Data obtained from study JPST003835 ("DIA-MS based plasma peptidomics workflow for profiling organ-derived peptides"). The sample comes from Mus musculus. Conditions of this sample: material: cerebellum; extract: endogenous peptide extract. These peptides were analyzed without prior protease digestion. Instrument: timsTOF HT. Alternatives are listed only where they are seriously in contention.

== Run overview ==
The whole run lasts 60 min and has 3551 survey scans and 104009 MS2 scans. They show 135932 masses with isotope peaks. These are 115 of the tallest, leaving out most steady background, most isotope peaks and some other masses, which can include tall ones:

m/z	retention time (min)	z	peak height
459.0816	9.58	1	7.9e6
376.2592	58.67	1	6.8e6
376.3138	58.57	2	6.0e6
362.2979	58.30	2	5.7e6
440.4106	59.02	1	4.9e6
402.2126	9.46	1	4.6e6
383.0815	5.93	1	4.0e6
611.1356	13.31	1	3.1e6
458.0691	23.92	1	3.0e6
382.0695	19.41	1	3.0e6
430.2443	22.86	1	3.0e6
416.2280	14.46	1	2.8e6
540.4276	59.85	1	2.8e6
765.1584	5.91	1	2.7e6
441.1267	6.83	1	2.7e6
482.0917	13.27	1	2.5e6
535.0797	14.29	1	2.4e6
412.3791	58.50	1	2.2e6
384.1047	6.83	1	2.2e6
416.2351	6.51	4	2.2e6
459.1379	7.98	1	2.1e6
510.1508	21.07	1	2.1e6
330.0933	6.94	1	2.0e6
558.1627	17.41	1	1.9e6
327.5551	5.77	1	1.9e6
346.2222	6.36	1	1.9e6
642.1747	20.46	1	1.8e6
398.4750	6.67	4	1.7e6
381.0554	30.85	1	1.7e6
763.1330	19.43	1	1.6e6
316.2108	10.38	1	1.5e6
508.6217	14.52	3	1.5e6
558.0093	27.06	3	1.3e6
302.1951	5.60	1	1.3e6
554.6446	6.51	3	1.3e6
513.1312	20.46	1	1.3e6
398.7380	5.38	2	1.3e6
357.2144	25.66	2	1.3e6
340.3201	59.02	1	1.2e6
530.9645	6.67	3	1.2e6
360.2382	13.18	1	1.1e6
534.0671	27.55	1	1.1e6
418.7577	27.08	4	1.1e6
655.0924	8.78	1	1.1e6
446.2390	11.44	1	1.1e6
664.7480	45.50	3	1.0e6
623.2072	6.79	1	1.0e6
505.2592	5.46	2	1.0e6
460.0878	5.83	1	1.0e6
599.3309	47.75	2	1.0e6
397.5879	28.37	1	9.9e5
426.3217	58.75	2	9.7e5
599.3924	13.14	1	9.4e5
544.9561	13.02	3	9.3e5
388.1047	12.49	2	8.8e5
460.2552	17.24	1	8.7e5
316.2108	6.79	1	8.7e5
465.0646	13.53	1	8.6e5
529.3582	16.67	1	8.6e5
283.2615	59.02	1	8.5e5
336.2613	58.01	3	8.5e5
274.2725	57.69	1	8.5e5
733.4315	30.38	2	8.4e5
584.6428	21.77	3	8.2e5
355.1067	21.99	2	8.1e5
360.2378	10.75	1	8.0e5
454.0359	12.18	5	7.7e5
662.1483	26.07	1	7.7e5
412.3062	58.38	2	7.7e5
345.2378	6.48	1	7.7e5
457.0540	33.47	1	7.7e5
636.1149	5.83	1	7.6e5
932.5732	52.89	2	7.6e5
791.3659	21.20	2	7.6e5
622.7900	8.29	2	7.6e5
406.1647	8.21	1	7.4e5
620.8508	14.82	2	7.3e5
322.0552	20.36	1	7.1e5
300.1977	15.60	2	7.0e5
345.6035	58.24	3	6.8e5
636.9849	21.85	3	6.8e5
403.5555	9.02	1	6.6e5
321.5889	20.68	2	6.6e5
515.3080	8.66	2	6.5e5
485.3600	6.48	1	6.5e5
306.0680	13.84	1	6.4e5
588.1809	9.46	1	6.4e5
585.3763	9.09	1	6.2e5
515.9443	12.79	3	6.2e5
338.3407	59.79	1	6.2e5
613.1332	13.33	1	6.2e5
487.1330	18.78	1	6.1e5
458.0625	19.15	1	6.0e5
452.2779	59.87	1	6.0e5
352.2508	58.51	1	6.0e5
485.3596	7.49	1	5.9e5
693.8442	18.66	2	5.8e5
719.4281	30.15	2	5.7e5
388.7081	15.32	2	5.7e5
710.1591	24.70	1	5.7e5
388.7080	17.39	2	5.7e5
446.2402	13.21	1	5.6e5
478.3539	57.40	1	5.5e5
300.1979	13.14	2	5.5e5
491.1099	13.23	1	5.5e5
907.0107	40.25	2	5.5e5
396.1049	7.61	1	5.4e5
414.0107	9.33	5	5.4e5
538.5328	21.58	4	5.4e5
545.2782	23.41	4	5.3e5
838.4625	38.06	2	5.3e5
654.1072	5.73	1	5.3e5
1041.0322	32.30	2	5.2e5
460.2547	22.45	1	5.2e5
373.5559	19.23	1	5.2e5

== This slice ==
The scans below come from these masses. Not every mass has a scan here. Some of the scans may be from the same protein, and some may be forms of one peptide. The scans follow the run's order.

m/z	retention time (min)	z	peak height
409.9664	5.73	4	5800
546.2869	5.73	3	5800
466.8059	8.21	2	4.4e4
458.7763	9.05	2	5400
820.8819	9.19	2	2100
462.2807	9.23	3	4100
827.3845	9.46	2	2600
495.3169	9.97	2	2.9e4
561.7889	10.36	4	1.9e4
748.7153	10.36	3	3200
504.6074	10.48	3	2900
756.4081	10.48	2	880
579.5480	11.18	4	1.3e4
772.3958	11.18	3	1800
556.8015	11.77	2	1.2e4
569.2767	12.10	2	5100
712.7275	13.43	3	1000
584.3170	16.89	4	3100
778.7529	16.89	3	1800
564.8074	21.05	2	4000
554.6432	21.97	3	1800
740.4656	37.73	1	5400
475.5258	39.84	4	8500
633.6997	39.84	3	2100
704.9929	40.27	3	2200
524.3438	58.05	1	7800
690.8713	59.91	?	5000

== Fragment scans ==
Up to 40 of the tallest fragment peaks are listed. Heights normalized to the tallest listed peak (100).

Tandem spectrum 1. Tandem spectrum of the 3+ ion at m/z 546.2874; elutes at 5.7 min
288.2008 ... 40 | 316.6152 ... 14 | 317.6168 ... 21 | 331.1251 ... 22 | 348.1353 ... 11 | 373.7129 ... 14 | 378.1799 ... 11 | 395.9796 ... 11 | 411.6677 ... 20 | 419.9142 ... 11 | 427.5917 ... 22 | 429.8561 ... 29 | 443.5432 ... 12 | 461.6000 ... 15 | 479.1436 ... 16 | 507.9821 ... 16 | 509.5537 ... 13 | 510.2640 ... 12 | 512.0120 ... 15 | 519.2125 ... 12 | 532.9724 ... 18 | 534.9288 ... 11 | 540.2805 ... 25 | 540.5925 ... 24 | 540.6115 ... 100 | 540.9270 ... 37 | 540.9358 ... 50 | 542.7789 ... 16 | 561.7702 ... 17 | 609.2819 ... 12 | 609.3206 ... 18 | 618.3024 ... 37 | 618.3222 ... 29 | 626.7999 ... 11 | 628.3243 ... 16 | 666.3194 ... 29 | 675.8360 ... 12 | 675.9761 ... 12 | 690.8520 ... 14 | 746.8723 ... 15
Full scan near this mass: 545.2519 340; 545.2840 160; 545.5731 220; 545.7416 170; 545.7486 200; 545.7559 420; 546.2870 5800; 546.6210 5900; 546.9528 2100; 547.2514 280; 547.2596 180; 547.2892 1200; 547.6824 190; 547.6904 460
Shortlist:
- QKQNQYTKTNDIR, probability 0.90
Fragment matches: 540.6115 is p-NH3+++ | 288.2008 is y2 | 618.3024 is y10-NH3++ | 666.3194 is b11-H2O++ | 618.3222 is y5 | 540.2805 is p-H2O+++ | 331.1251 is internal-TND | 609.3206 is b5-H2O | 373.7129 is y6++ | 690.8520 is y11++ | 510.2640 is b8++

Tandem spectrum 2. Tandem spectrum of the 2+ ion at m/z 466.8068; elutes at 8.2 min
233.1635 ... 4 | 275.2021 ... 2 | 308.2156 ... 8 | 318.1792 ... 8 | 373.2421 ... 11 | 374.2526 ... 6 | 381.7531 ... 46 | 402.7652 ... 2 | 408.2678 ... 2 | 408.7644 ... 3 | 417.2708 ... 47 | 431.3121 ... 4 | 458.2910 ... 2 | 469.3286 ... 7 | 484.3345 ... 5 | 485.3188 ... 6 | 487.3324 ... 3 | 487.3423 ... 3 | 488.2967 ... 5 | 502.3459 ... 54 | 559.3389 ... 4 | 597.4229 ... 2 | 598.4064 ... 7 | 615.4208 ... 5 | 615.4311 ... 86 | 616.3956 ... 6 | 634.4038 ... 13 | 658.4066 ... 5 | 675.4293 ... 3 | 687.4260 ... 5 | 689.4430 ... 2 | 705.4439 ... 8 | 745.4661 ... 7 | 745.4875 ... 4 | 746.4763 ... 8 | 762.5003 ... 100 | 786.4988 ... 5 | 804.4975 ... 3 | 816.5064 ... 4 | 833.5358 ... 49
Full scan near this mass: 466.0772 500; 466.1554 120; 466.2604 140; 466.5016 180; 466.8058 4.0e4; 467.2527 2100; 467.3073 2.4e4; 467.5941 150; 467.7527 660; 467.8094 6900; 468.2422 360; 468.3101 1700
Shortlist:
- VAFLARKK, probability 0.99
Fragment matches: 762.5003 is y6 | 615.4311 is y5 | 502.3459 is y4 | 833.5358 is y7 | 417.2708 is y7++ | 381.7531 is y6++ | 373.2421 is y6-NH3++ | 308.2156 is y5++ | 318.1792 is b3 | 745.4661 is y6-NH3 | 469.3286 is internal-LARK | 598.4064 is y5-NH3 | 485.3188 is y4-NH3 | 786.4988 is b7 | 658.4066 is b6 | 484.3345 is y4-H2O | 488.2967 is internal-FLAR | 816.5064 is y7-NH3 | 431.3121 is y3 | 408.7644 is y7-NH3++ | 458.2910 is p-NH3++

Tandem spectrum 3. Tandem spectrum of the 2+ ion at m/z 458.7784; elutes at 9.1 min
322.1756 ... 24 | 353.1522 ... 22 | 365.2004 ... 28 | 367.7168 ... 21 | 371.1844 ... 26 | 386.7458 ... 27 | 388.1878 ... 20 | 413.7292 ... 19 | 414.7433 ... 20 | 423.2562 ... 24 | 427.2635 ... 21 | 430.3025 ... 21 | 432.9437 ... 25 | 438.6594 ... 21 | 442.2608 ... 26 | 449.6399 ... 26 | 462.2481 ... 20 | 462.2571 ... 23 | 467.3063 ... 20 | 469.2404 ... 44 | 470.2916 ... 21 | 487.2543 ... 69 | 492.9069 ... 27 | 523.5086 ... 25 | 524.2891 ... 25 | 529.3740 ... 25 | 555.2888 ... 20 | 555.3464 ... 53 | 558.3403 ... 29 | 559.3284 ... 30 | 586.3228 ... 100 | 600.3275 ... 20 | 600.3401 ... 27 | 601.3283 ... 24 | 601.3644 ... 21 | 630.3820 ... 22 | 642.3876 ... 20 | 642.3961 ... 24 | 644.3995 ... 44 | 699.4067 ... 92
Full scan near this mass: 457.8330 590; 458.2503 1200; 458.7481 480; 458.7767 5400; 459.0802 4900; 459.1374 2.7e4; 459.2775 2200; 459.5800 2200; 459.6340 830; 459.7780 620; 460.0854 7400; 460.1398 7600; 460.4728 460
Shortlist:
- GSKDVVIKA, probability 0.99
Fragment matches: 586.3228 is b6 | 699.4067 is b7 | 487.2543 is b5 | 469.2404 is b5-H2O | 644.3995 is y6 | 529.3740 is y5 | 430.3025 is y4 | 388.1878 is b4

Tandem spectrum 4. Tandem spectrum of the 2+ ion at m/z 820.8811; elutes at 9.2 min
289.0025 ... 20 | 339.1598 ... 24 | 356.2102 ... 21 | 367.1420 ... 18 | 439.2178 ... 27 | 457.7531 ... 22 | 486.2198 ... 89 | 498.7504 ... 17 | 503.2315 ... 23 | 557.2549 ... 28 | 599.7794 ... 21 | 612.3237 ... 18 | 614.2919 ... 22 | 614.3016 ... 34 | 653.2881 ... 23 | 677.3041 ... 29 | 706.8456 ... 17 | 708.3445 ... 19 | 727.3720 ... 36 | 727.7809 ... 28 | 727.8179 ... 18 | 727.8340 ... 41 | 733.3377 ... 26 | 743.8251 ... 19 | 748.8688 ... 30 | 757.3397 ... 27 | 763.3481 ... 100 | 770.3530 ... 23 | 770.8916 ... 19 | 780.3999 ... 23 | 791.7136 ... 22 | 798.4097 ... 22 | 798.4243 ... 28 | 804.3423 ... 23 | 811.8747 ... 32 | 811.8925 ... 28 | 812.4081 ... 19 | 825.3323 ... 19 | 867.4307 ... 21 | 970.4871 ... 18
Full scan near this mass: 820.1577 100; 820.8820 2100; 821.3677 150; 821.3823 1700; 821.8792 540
Shortlist:
- (+42.01)-ADKEAGGGDAGPRETAP, probability 0.99
Fragment matches: 763.3481 is b16++ | 486.2198 is b4 | 727.8340 is b15++ | 727.3720 is y7 | 811.8747 is p-H2O++ | 677.3041 is b14++ | 557.2549 is b5 | 780.3999 is y8-H2O | 653.2881 is b7-H2O | 798.4097 is y8 | 825.3323 is b9-H2O | 706.8456 is y15++

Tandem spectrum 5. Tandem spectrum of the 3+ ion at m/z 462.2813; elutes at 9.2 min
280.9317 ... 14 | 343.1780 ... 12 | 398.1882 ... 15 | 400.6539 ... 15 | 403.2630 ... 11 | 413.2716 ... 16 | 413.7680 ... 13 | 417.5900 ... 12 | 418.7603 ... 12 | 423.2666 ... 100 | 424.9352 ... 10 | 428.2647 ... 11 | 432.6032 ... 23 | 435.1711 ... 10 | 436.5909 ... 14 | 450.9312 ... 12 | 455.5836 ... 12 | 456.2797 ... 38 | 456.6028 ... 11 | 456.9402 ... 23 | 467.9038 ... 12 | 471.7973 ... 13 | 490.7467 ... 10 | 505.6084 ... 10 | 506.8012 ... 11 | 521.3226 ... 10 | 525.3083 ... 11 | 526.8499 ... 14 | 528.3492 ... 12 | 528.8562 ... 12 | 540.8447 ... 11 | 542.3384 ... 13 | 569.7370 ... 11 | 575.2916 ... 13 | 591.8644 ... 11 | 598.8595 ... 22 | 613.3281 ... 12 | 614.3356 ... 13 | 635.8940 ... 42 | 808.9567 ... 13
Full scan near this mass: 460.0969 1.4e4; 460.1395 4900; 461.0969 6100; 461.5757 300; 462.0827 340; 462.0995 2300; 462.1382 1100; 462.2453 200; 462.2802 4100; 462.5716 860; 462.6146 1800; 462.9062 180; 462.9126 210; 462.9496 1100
Shortlist:
- NTKVPRSTKALVA, probability 0.99
Fragment matches: 423.2666 is y8++ | 635.8940 is y12++ | 456.2797 is p-H2O+++ | 598.8595 is b11++ | 471.7973 is y9++ | 456.6028 is p-NH3+++ | 506.8012 is b9++ | 521.3226 is y10++

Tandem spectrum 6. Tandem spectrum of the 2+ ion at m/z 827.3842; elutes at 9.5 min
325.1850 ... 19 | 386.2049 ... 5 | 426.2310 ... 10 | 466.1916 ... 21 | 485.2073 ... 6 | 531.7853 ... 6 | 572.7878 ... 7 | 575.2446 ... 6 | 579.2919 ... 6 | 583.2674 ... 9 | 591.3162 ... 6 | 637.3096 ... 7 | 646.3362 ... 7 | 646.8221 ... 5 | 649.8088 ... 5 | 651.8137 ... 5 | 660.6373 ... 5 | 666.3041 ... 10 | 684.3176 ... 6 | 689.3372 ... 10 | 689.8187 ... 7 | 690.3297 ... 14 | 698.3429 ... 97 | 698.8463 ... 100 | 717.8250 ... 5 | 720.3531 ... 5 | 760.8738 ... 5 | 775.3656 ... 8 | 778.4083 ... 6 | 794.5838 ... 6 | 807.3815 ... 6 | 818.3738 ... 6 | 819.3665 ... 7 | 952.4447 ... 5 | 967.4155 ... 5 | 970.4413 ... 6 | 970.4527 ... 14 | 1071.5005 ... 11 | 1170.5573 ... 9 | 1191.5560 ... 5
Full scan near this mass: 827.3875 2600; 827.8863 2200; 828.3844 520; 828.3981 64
Shortlist:
- EEPQVTYSKQETQS, probability 0.99
Fragment matches: 698.8463 is y12++ 13C | 698.3429 is y12++ | 466.1916 is b4-H2O | 325.1850 is internal-PQV | 970.4527 is y8 | 1071.5005 is y9 | 426.2310 is internal-PQVT | 666.3041 is b6-H2O | 689.3372 is y12-H2O++ | 583.2674 is b5 | 1170.5573 is y10 | 689.8187 is y12-NH3++ | 807.3815 is y7 | 818.3738 is p-H2O++ | 684.3176 is b6 | 720.3531 is y6 | 952.4447 is y8-H2O | 386.2049 is internal-KQE | 649.8088 is y11++

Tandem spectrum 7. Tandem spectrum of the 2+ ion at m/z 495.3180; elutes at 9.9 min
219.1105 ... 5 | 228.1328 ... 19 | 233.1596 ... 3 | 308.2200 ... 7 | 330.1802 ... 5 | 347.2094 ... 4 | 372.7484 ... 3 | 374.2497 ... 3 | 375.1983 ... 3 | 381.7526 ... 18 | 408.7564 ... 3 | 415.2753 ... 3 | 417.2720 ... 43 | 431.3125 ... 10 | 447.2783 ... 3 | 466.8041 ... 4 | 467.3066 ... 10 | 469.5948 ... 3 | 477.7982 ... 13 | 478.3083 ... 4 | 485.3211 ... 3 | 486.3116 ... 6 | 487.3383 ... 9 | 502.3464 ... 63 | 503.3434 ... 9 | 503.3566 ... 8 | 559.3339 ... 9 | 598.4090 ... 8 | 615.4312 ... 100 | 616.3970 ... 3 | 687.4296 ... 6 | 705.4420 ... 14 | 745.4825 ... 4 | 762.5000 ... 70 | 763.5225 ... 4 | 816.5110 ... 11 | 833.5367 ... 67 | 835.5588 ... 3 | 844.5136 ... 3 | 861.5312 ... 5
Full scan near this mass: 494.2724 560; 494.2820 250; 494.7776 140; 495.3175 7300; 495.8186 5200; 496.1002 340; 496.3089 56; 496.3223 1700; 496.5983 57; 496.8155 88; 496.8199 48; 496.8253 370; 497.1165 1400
Compared with scan 2, the neutral mass is about 57.02 Da heavier. Shared peaks include that scan's y3, y4, y5, y5++, y6, y6++, y7 and y7++. Moved by the same mass: scan 2's b3 to 375.1983 (b4 here).
Shortlist:
- GVAFLARKK, probability 0.99
Fragment matches: 615.4312 is y5 | 762.5000 is y6 | 833.5367 is y7 | 502.3464 is y4 | 417.2720 is y7++ | 228.1328 is b3 | 381.7526 is y6++ | 816.5110 is y7-NH3 | 431.3125 is y3 | 559.3339 is b6 | 598.4090 is y5-NH3 | 308.2200 is y5++ | 486.3116 is p-H2O++ | 466.8041 is y8++ | 347.2094 is a4 | 745.4825 is y6-NH3 | 408.7564 is y7-NH3++ | 375.1983 is b4 | 485.3211 is y4-NH3

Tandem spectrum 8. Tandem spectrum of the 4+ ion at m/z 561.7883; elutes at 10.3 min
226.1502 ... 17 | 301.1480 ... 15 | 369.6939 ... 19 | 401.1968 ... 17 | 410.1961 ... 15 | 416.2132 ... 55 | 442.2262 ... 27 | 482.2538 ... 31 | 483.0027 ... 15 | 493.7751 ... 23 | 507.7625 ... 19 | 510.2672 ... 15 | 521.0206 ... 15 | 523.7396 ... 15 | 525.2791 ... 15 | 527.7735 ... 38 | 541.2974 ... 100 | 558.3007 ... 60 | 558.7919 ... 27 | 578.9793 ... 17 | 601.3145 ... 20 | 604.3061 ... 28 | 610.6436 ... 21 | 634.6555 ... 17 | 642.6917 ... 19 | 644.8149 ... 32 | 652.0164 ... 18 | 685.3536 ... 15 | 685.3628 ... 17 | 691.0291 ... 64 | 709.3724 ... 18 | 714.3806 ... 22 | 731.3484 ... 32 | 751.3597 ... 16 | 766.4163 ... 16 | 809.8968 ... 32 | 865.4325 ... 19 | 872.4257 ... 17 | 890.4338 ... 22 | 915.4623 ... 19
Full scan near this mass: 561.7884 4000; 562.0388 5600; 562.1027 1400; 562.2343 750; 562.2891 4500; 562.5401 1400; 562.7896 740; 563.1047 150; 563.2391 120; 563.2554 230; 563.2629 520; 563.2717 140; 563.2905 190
Shortlist:
- (+42.01)-MESRGKSASSPKPDTKVPQAT, probability 0.90
Fragment matches: 541.2974 is internal-PDTKV | 691.0291 is y20+++ | 416.2132 is y4 | 731.3484 is b6 | 644.8149 is b12++ | 442.2262 is internal-KPDT | 865.4325 is b16++ | 301.1480 is y3-H2O | 685.3536 is b19+++ | 523.7396 is b10-NH3++

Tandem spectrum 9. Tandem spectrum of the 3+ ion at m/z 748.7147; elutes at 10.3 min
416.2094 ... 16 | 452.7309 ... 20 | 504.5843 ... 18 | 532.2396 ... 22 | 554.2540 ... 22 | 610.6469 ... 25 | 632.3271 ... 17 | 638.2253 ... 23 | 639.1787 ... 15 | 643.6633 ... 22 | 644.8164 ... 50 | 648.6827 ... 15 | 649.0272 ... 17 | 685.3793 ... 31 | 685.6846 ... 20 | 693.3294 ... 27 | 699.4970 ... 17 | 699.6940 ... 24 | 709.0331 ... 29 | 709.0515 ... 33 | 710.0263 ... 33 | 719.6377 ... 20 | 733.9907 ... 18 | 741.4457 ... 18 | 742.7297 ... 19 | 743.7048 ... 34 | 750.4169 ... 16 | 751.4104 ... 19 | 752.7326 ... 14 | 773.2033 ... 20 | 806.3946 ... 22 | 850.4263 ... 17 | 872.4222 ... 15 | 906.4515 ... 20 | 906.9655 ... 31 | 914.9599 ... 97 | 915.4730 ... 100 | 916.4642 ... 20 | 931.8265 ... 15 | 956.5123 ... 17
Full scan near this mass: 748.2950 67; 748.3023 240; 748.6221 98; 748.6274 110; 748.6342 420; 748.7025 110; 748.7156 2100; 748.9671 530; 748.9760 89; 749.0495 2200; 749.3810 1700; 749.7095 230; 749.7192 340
Shortlist:
- (+42.01)-MESRGKSASSPKPDTKVPQAT, probability 0.60
Fragment matches: 914.9599 is b17++ | 644.8164 is b12++ | 693.3294 is b13++ | 532.2396 is b10++ | 906.4515 is b17-NH3++ | 956.5123 is y9 | 416.2094 is y4

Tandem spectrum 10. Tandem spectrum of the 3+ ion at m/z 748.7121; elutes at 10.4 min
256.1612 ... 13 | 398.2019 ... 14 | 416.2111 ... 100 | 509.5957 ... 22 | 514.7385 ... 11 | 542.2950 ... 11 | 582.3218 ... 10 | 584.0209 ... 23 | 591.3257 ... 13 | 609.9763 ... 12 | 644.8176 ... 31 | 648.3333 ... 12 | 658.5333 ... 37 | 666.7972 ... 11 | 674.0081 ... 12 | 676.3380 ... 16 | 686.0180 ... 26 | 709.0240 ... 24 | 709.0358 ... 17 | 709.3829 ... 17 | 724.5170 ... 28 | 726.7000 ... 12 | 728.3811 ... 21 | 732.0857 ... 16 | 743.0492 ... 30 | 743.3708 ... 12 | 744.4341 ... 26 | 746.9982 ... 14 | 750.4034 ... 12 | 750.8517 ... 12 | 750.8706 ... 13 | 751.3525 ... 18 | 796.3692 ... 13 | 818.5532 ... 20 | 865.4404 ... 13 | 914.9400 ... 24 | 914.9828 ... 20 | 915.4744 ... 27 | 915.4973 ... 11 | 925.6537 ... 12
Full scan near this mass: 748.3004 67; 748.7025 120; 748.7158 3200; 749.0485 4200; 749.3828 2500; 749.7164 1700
The same neutral mass as scan 8, at another charge and at about the same time. Shared peaks include scan 8's b12++, b16++ and y4.
Shortlist:
- (+42.01)-MESRGKSASSPKPDTKVPQAT, probability 0.90
Fragment matches: 416.2111 is y4 | 644.8176 is b12++ | 743.0492 is p-NH3+++ | 744.4341 is y7 | 914.9828 is b17++ | 751.3525 is b14++ 13C | 398.2019 is y4-H2O | 865.4404 is b16++ | 591.3257 is y11++ | 750.8517 is b14++ | 582.3218 is y11-H2O++

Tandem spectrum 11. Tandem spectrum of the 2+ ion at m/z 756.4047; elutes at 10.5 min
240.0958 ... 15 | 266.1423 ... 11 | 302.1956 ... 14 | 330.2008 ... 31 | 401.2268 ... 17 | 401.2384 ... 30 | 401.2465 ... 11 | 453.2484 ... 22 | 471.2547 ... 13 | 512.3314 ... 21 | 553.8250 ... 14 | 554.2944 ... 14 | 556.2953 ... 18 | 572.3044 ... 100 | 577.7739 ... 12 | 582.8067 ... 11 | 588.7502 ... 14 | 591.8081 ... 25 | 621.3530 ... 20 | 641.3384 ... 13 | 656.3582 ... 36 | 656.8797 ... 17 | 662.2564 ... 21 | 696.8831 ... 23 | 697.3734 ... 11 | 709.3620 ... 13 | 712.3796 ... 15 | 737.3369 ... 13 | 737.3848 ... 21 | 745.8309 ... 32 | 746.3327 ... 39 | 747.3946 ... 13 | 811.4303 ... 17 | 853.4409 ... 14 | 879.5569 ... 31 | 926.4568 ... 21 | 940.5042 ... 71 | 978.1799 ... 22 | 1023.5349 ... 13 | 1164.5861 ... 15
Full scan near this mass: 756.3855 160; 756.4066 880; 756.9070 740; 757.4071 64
Shortlist:
- AEAKATPAADGKAPLT, probability 0.99
Fragment matches: 572.3044 is b6 | 940.5042 is y10 | 656.3582 is y14++ | 330.2008 is y3 | 401.2384 is y4 | 591.8081 is b13++ | 696.8831 is b15++ | 453.2484 is b5-H2O | 926.4568 is b10 | 556.2953 is b12++ | 811.4303 is b9 | 1164.5861 is b13-H2O | 712.3796 is y15-NH3++ | 554.2944 is b6-H2O | 747.3946 is p-H2O++ | 1023.5349 is y11-H2O | 471.2547 is b5 | 582.8067 is b13-H2O++

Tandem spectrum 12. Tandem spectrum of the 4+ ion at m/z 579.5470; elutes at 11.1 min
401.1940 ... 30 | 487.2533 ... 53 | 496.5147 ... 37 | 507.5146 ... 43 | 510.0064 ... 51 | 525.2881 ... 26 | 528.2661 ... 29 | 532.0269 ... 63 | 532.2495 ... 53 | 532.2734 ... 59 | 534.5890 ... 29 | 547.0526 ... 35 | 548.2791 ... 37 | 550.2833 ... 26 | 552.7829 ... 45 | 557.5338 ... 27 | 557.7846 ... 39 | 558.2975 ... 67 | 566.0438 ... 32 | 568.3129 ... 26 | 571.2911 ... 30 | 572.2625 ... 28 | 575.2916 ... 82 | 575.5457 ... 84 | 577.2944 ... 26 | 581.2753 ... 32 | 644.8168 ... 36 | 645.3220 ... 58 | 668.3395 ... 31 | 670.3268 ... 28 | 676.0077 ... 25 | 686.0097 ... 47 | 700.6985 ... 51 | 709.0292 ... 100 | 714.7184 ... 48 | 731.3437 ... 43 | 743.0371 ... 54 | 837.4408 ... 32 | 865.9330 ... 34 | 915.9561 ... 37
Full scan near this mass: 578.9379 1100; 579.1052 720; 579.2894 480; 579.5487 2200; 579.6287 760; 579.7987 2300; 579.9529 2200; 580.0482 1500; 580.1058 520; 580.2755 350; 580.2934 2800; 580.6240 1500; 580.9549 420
Compared with scan 8, the neutral mass is about 71.03 Da heavier. The peaks in common include that scan's b6 and b12++. Shifted by that mass, divided by the ion's charge: scan 8's b19+++ to 709.0292 (b20+++ here), y4 to 487.2533 (y5 here), y20+++ to 714.7184 (y21+++ here).
Shortlist:
- (+42.01)-MESRGKSASSPKPDTKVPQATA, probability 0.90
Fragment matches: 709.0292 is b20+++ | 575.5457 is p-NH3++++ 13C | 575.2916 is p-NH3++++ | 487.2533 is y5 | 532.2495 is b10++ | 714.7184 is y21+++ | 731.3437 is b6 | 644.8168 is b12++ | 534.5890 is b15+++ | 572.2625 is b11-NH3++ | 568.3129 is y6-H2O | 577.2944 is b16+++

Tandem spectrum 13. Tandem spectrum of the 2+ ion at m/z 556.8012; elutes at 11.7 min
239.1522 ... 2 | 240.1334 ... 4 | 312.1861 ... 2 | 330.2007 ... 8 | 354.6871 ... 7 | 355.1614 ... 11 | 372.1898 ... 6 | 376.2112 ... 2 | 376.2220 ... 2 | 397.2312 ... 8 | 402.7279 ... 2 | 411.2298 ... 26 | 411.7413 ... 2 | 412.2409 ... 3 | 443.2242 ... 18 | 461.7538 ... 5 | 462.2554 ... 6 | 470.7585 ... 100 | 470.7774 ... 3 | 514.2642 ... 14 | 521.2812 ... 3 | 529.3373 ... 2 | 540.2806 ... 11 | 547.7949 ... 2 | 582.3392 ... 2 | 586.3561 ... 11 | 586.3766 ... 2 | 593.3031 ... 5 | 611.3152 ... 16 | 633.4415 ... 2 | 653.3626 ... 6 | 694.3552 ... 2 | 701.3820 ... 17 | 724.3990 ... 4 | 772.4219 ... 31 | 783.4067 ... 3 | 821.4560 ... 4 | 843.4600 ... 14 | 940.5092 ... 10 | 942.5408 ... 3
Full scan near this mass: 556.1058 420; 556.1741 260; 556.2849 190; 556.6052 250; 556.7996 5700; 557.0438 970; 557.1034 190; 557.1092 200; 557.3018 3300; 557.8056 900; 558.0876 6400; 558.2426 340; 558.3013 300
Shortlist:
- ATPAADGKAPLT, probability 0.99
Fragment matches: 470.7585 is y10++ | 772.4219 is y8 | 701.3820 is y7 | 843.4600 is y9 | 540.2806 is internal-PAADGK | 586.3561 is y6 | 355.1614 is internal-PAAD | 940.5092 is y10 | 330.2007 is y3 | 372.1898 is internal-ADGK | 462.2554 is y10-H2O++ 13C | 461.7538 is y10-H2O++ | 240.1334 is internal-PAA | 521.2812 is y11++ | 783.4067 is b9 | 312.1861 is y3-H2O | 529.3373 is y5 | 547.7949 is p-H2O++ | 694.3552 is b8-H2O

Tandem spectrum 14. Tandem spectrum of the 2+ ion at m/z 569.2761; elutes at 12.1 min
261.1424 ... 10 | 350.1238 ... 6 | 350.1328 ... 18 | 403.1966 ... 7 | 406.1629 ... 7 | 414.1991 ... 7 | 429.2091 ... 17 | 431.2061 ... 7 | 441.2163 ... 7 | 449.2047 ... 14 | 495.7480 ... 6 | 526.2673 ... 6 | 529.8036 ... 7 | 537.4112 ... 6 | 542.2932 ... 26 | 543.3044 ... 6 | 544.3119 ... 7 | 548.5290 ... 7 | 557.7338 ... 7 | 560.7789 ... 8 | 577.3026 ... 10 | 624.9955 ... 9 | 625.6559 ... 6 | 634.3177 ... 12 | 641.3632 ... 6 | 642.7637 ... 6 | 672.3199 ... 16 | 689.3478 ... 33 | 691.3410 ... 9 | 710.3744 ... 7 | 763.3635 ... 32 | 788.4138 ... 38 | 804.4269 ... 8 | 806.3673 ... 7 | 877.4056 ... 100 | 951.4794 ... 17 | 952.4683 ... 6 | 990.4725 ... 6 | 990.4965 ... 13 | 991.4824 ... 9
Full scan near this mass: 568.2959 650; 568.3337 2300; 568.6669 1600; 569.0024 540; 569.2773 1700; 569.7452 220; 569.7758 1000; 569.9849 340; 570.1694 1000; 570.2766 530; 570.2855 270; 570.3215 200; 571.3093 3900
Shortlist:
- ADYVKGENLE, probability 0.99
Fragment matches: 877.4056 is b8 | 788.4138 is y7 | 689.3478 is y6 | 763.3635 is b7 | 350.1328 is b3 | 951.4794 is y8 | 429.2091 is internal-KGEN | 672.3199 is y6-NH3 | 449.2047 is b4 | 990.4965 is b9 | 634.3177 is b6 | 261.1424 is y2 | 577.3026 is b5 | 414.1991 is internal-GENL | 495.7480 is b9++

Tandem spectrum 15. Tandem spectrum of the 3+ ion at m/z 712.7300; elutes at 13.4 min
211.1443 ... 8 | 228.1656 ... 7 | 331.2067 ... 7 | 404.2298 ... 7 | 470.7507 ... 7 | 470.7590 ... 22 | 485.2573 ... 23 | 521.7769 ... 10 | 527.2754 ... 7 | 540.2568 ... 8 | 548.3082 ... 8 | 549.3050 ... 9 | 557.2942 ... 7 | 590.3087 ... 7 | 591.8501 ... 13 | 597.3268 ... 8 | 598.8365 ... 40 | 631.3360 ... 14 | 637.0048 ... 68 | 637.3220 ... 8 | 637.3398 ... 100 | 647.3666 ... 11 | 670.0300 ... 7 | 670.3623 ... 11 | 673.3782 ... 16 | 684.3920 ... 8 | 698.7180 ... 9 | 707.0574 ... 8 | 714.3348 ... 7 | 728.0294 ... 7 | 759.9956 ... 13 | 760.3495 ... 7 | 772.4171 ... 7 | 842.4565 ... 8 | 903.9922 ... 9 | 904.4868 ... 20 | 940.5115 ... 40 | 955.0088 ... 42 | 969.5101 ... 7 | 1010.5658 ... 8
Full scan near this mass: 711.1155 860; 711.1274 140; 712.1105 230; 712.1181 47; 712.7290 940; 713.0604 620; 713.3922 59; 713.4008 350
Against scan 13, this peptide measures about 1023.58 Da heavier. Recurring here: scan 13's y8, y10 and y10++.
Shortlist:
- KVPQATAEAKATPAADGKAPLT, probability 0.90
Fragment matches: 637.3398 is y20+++ 13C | 637.0048 is y20+++ | 955.0088 is y20++ | 940.5115 is y10 | 598.8365 is b12++ | 470.7590 is y10++ | 647.3666 is b13++ | 670.3623 is y21+++ 13C | 903.9922 is b19++ | 842.4565 is y18++ | 211.1443 is b2-NH3 | 707.0574 is p-NH3+++ | 548.3082 is b11++ | 670.0300 is y21+++ | 772.4171 is y8

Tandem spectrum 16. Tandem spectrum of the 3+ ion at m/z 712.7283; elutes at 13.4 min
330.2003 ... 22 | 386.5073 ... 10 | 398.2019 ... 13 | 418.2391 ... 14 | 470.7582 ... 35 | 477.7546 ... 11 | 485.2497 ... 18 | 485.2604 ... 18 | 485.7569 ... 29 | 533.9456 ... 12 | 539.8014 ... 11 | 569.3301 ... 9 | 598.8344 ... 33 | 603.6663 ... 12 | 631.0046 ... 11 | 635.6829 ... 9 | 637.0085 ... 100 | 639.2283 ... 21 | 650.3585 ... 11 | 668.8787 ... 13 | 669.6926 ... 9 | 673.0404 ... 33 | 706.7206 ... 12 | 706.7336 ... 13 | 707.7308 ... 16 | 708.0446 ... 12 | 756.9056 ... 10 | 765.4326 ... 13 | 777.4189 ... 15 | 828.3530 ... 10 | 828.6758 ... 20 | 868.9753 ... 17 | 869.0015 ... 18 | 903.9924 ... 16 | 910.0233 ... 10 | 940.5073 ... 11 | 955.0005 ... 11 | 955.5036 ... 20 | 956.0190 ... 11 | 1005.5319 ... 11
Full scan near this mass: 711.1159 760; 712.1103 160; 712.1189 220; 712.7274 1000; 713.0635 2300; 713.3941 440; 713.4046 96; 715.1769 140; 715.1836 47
Same precursor as scan 15 and at about the same time. Shared peaks include scan 15's b12++, b19++, y10, y10++, y20++ and y20+++.
Shortlist:
- KVPQATAEAKATPAADGKAPLT, probability 0.60
Fragment matches: 637.0085 is y20+++ | 470.7582 is y10++ | 598.8344 is b12++ | 330.2003 is y3 | 955.5036 is y20++ 13C | 903.9924 is b19++ | 398.2019 is internal-PQAT | 706.7206 is p-H2O+++ | 539.8014 is b11-NH3++ | 940.5073 is y10 | 955.0005 is y20++ | 569.3301 is y6-NH3

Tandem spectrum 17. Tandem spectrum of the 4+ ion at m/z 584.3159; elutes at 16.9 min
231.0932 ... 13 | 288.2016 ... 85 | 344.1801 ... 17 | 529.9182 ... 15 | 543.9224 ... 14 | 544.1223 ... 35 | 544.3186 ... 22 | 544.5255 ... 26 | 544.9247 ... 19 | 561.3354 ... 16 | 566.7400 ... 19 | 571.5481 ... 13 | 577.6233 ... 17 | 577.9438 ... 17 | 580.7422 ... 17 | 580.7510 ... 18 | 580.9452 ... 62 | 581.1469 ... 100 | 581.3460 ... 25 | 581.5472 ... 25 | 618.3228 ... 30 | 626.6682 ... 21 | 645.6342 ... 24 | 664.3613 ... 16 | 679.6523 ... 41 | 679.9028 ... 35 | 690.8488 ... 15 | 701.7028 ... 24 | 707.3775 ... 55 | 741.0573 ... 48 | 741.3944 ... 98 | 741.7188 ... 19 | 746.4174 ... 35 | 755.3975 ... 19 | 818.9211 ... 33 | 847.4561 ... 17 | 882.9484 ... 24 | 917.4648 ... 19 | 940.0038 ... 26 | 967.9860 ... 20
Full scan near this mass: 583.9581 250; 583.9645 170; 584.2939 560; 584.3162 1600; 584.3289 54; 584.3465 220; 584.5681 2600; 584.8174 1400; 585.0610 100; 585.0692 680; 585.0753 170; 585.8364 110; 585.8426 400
Relative to scan 1, this peptide measures about 697.39 Da heavier. The peaks in common include that scan's y2, y5 and y11++.
Shortlist:
- ITELLQQKQNQYTKTNDIR, probability 0.99
Fragment matches: 741.3944 is y18+++ 13C | 288.2016 is y2 | 707.3775 is y17+++ | 741.0573 is y18+++ | 746.4174 is y6 | 818.9211 is y13++ | 618.3228 is y5 | 882.9484 is y14++ | 626.6682 is y15+++ | 847.4561 is y7 | 344.1801 is b3 | 664.3613 is y16+++ | 690.8488 is y11++

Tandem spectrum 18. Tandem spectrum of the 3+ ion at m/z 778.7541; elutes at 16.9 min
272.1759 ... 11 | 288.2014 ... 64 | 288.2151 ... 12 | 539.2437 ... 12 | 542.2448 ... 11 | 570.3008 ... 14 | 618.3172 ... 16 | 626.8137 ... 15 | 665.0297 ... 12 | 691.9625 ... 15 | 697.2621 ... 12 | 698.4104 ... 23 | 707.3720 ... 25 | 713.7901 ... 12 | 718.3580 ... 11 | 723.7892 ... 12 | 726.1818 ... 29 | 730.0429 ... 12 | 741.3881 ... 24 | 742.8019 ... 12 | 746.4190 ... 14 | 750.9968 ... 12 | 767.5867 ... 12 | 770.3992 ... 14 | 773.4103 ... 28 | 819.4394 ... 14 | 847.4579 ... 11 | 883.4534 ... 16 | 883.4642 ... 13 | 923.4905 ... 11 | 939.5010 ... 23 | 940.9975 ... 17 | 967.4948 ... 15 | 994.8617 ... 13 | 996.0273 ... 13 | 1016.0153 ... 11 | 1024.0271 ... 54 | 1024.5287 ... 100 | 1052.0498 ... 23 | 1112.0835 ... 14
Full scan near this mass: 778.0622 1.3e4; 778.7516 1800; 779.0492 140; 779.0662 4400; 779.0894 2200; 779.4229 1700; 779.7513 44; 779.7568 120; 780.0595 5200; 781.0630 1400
Same neutral mass as scan 17, in a different charge state and at about the same time. Recurring here: that scan's y2, y5, y6, y7 and y17+++.
Shortlist:
- ITELLQQKQNQYTKTNDIR, probability 0.90
Fragment matches: 1024.5287 is b17++ 13C | 288.2014 is y2 | 1024.0271 is b17++ | 707.3720 is y17+++ | 698.4104 is b6 | 1052.0498 is y17-NH3++ | 939.5010 is y15++ | 618.3172 is y5 | 626.8137 is y10++ | 746.4190 is y6 | 996.0273 is y16++ | 847.4579 is y7

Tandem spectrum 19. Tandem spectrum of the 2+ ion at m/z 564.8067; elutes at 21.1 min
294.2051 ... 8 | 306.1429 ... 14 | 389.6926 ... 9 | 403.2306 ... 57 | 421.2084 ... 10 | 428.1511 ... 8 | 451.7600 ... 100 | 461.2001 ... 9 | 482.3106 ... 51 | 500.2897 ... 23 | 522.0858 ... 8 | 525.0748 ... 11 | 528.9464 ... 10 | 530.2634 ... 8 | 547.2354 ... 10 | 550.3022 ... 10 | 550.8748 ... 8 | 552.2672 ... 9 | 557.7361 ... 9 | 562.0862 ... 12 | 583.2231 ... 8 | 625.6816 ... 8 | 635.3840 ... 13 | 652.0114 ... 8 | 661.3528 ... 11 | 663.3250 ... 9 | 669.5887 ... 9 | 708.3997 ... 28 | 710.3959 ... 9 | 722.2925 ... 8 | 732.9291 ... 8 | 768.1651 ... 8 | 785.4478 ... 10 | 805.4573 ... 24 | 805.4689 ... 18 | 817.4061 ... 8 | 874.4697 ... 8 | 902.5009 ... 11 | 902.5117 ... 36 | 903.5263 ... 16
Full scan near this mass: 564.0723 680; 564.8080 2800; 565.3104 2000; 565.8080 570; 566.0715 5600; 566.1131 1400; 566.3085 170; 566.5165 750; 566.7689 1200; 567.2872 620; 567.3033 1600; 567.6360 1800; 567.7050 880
Shortlist:
- EPPPPEPPRI, probability 0.98
Fragment matches: 451.7600 is y8++ | 403.2306 is y7++ | 482.3106 is y4 | 902.5117 is y8 | 708.3997 is y6 | 805.4573 is y7 | 500.2897 is y9++ | 306.1429 is b3-H2O | 421.2084 is b4

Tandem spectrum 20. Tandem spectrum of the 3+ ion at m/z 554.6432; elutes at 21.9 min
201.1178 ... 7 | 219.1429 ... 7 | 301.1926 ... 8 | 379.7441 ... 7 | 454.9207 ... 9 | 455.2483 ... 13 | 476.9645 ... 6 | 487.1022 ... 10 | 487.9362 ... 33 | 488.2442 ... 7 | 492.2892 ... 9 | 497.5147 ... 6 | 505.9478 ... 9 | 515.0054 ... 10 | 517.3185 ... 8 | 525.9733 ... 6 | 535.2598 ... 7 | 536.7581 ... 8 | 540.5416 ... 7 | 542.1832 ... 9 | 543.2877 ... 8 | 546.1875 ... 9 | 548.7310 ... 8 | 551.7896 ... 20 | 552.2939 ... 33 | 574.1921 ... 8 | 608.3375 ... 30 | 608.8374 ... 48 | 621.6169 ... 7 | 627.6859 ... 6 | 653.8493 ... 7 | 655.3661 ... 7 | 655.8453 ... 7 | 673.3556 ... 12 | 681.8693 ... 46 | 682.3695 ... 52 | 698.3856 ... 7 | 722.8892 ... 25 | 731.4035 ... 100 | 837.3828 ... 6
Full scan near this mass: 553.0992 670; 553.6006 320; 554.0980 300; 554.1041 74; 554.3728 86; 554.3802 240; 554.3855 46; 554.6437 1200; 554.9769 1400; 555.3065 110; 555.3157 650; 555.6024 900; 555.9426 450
Shortlist:
- SIVFIKNRLYANSH, probability 0.90
Fragment matches: 731.4035 is y12++ | 682.3695 is y11++ 13C | 681.8693 is y11++ | 487.9362 is y12+++ | 608.3375 is y10++ | 722.8892 is y12-NH3++ | 551.7896 is y9++ | 673.3556 is y11-NH3++ | 543.2877 is y9-NH3++

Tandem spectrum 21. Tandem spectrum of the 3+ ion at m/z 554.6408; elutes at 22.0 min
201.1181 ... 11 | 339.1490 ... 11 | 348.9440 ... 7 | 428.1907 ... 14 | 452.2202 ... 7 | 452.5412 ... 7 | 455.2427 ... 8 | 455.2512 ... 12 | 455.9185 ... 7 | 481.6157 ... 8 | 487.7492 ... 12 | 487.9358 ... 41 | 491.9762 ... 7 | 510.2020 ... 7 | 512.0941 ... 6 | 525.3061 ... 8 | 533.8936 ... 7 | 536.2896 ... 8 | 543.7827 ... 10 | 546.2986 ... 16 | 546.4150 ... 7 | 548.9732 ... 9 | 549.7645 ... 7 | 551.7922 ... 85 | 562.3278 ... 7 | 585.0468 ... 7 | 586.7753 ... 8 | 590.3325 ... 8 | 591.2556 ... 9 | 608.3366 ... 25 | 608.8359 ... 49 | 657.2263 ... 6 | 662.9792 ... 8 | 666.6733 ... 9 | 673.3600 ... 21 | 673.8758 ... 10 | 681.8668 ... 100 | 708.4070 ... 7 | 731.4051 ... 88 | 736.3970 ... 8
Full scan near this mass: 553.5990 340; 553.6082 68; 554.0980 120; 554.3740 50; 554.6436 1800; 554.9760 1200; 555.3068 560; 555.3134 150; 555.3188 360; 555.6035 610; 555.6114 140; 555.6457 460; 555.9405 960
Same precursor as scan 20 and at about the same time. The peaks in common include that scan's y9++, y10++, y11++, y12++ and y12+++.
Shortlist:
- SIVFIKNRLYANSH, probability 0.99
Fragment matches: 681.8668 is y11++ | 731.4051 is y12++ | 551.7922 is y9++ | 487.9358 is y12+++ | 608.3366 is y10++ | 673.3600 is y11-NH3++ | 428.1907 is y4 | 487.7492 is y8++ | 548.9732 is p-NH3+++ | 591.2556 is y5

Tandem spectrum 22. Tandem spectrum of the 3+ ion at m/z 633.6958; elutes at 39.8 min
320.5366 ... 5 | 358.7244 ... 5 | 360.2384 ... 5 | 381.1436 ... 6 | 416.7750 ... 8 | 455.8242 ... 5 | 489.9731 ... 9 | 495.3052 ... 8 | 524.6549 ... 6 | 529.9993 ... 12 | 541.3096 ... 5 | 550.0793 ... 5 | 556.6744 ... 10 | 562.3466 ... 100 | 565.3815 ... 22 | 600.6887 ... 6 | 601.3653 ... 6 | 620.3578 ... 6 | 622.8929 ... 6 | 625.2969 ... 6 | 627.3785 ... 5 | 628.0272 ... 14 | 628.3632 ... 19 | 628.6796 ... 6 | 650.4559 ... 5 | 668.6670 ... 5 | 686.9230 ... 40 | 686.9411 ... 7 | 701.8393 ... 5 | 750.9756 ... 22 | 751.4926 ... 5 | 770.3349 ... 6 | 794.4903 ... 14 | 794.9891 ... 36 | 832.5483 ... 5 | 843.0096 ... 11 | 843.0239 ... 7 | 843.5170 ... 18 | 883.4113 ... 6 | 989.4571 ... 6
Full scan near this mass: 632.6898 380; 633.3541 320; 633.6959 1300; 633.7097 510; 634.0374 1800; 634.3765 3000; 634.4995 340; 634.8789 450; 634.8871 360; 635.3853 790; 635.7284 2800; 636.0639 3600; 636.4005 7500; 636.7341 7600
Shortlist:
- (+42.01)-GDPSKQDILAIFKRLR, probability 0.99
Fragment matches: 562.3466 is y14+++ | 686.9230 is y11++ | 565.3815 is y9++ | 750.9756 is y12++ | 628.3632 is p-NH3+++ 13C | 843.5170 is y14++ 13C | 794.4903 is y13++ | 628.0272 is p-NH3+++ | 843.0096 is y14++ | 416.7750 is y6++ | 883.4113 is b8 | 381.1436 is b4-H2O | 600.6887 is y15+++ | 622.8929 is y10++ | 770.3349 is b7 | 360.2384 is y5++ | 832.5483 is y6

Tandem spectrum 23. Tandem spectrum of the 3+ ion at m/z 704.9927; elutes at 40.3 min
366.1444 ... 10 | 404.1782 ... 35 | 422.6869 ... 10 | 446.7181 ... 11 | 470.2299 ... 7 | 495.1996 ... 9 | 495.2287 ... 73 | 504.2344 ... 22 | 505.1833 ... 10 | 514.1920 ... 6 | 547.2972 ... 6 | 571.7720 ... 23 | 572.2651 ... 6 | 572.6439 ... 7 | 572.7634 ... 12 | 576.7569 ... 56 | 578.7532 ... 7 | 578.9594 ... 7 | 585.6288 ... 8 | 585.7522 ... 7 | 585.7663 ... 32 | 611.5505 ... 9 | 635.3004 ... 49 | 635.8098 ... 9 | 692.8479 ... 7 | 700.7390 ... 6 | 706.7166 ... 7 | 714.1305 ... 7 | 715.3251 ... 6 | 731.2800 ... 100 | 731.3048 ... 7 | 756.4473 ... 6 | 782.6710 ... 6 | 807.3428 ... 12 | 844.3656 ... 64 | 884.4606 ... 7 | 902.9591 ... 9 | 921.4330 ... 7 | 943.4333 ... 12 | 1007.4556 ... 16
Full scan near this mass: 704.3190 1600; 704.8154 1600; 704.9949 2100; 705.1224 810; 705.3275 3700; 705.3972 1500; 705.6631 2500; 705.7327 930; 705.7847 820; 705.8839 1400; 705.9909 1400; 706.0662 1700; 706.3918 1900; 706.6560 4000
Shortlist:
- RHPWDDISYVLPEHMSM, probability 0.90
Fragment matches: 731.2800 is y6 | 495.2287 is b8-H2O++ | 844.3656 is y7 | 576.7569 is b9-H2O++ | 635.3004 is b10++ | 404.1782 is b6++ | 585.7663 is b9++ | 504.2344 is b8++ | 1007.4556 is b8 | 807.3428 is b6 | 943.4333 is y8 | 366.1444 is y6++ | 505.1833 is y4 | 422.6869 is y7++ | 495.1996 is internal-PEHM | 514.1920 is internal-PWDD

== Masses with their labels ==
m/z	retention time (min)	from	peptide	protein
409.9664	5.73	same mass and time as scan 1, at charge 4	QKQNQYTKTNDIR	Rasa1
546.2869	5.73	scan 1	QKQNQYTKTNDIR	Rasa1
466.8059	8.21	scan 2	VAFLARKK	Cend1
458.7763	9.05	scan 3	GSKDVVIKA	Sucla2
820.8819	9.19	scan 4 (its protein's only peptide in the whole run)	(+42.01)-ADKEAGGGDAGPRETAP	Hspa12a (rests on one peptide)
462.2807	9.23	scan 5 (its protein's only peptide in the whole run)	NTKVPRSTKALVA	Mvk (rests on one peptide)
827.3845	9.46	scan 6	EEPQVTYSKQETQS	Cd99l2
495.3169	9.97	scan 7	GVAFLARKK	Cend1
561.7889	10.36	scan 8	(+42.01)-MESRGKSASSPKPDTKVPQAT	Cend1
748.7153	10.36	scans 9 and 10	(+42.01)-MESRGKSASSPKPDTKVPQAT	Cend1
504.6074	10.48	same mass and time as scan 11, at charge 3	AEAKATPAADGKAPLT	Cend1
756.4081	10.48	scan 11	AEAKATPAADGKAPLT	Cend1
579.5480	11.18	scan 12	(+42.01)-MESRGKSASSPKPDTKVPQATA	Cend1
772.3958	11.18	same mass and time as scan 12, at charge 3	(+42.01)-MESRGKSASSPKPDTKVPQATA	Cend1
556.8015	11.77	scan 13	ATPAADGKAPLT	Cend1
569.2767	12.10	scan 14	ADYVKGENLE	Cd99l2
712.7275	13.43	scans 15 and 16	KVPQATAEAKATPAADGKAPLT	Cend1
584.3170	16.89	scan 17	ITELLQQKQNQYTKTNDIR	Rasa1
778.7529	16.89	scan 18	ITELLQQKQNQYTKTNDIR	Rasa1
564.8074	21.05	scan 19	EPPPPEPPRI	Cd99l2
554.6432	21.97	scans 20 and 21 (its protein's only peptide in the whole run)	SIVFIKNRLYANSH	Eef1e1 (rests on one peptide)
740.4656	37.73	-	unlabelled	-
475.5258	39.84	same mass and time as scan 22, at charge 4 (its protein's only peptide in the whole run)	(+42.01)-GDPSKQDILAIFKRLR	Arfgap3 (rests on one peptide)
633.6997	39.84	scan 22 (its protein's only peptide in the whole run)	(+42.01)-GDPSKQDILAIFKRLR	Arfgap3 (rests on one peptide)
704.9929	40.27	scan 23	RHPWDDISYVLPEHMSM	Acly
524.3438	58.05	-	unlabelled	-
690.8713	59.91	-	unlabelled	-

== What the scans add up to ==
- Scans 1, 17 and 18: 2 peptides of Ras GTPase-activating protein 1 (Rasa1, E9PYG6). These scans cover residues 1020-1038 of its 1038 residues.
- Scans 2, 7, 8, 10, 11, 12, 13 and 15: 7 peptides of Cell cycle exit and neuronal differentiation protein 1 (Cend1, Q9JKC6). These scans cover residues 1-37 and 141-149 of its 149 residues. Scans 9 and 16 may belong here too.
- Scans 6, 14 and 19: 3 peptides of CD99 antigen-like protein 2 (Cd99l2, Q8BIF0). These scans cover residues 199-208, 213-226 and 228-237 of its 237 residues.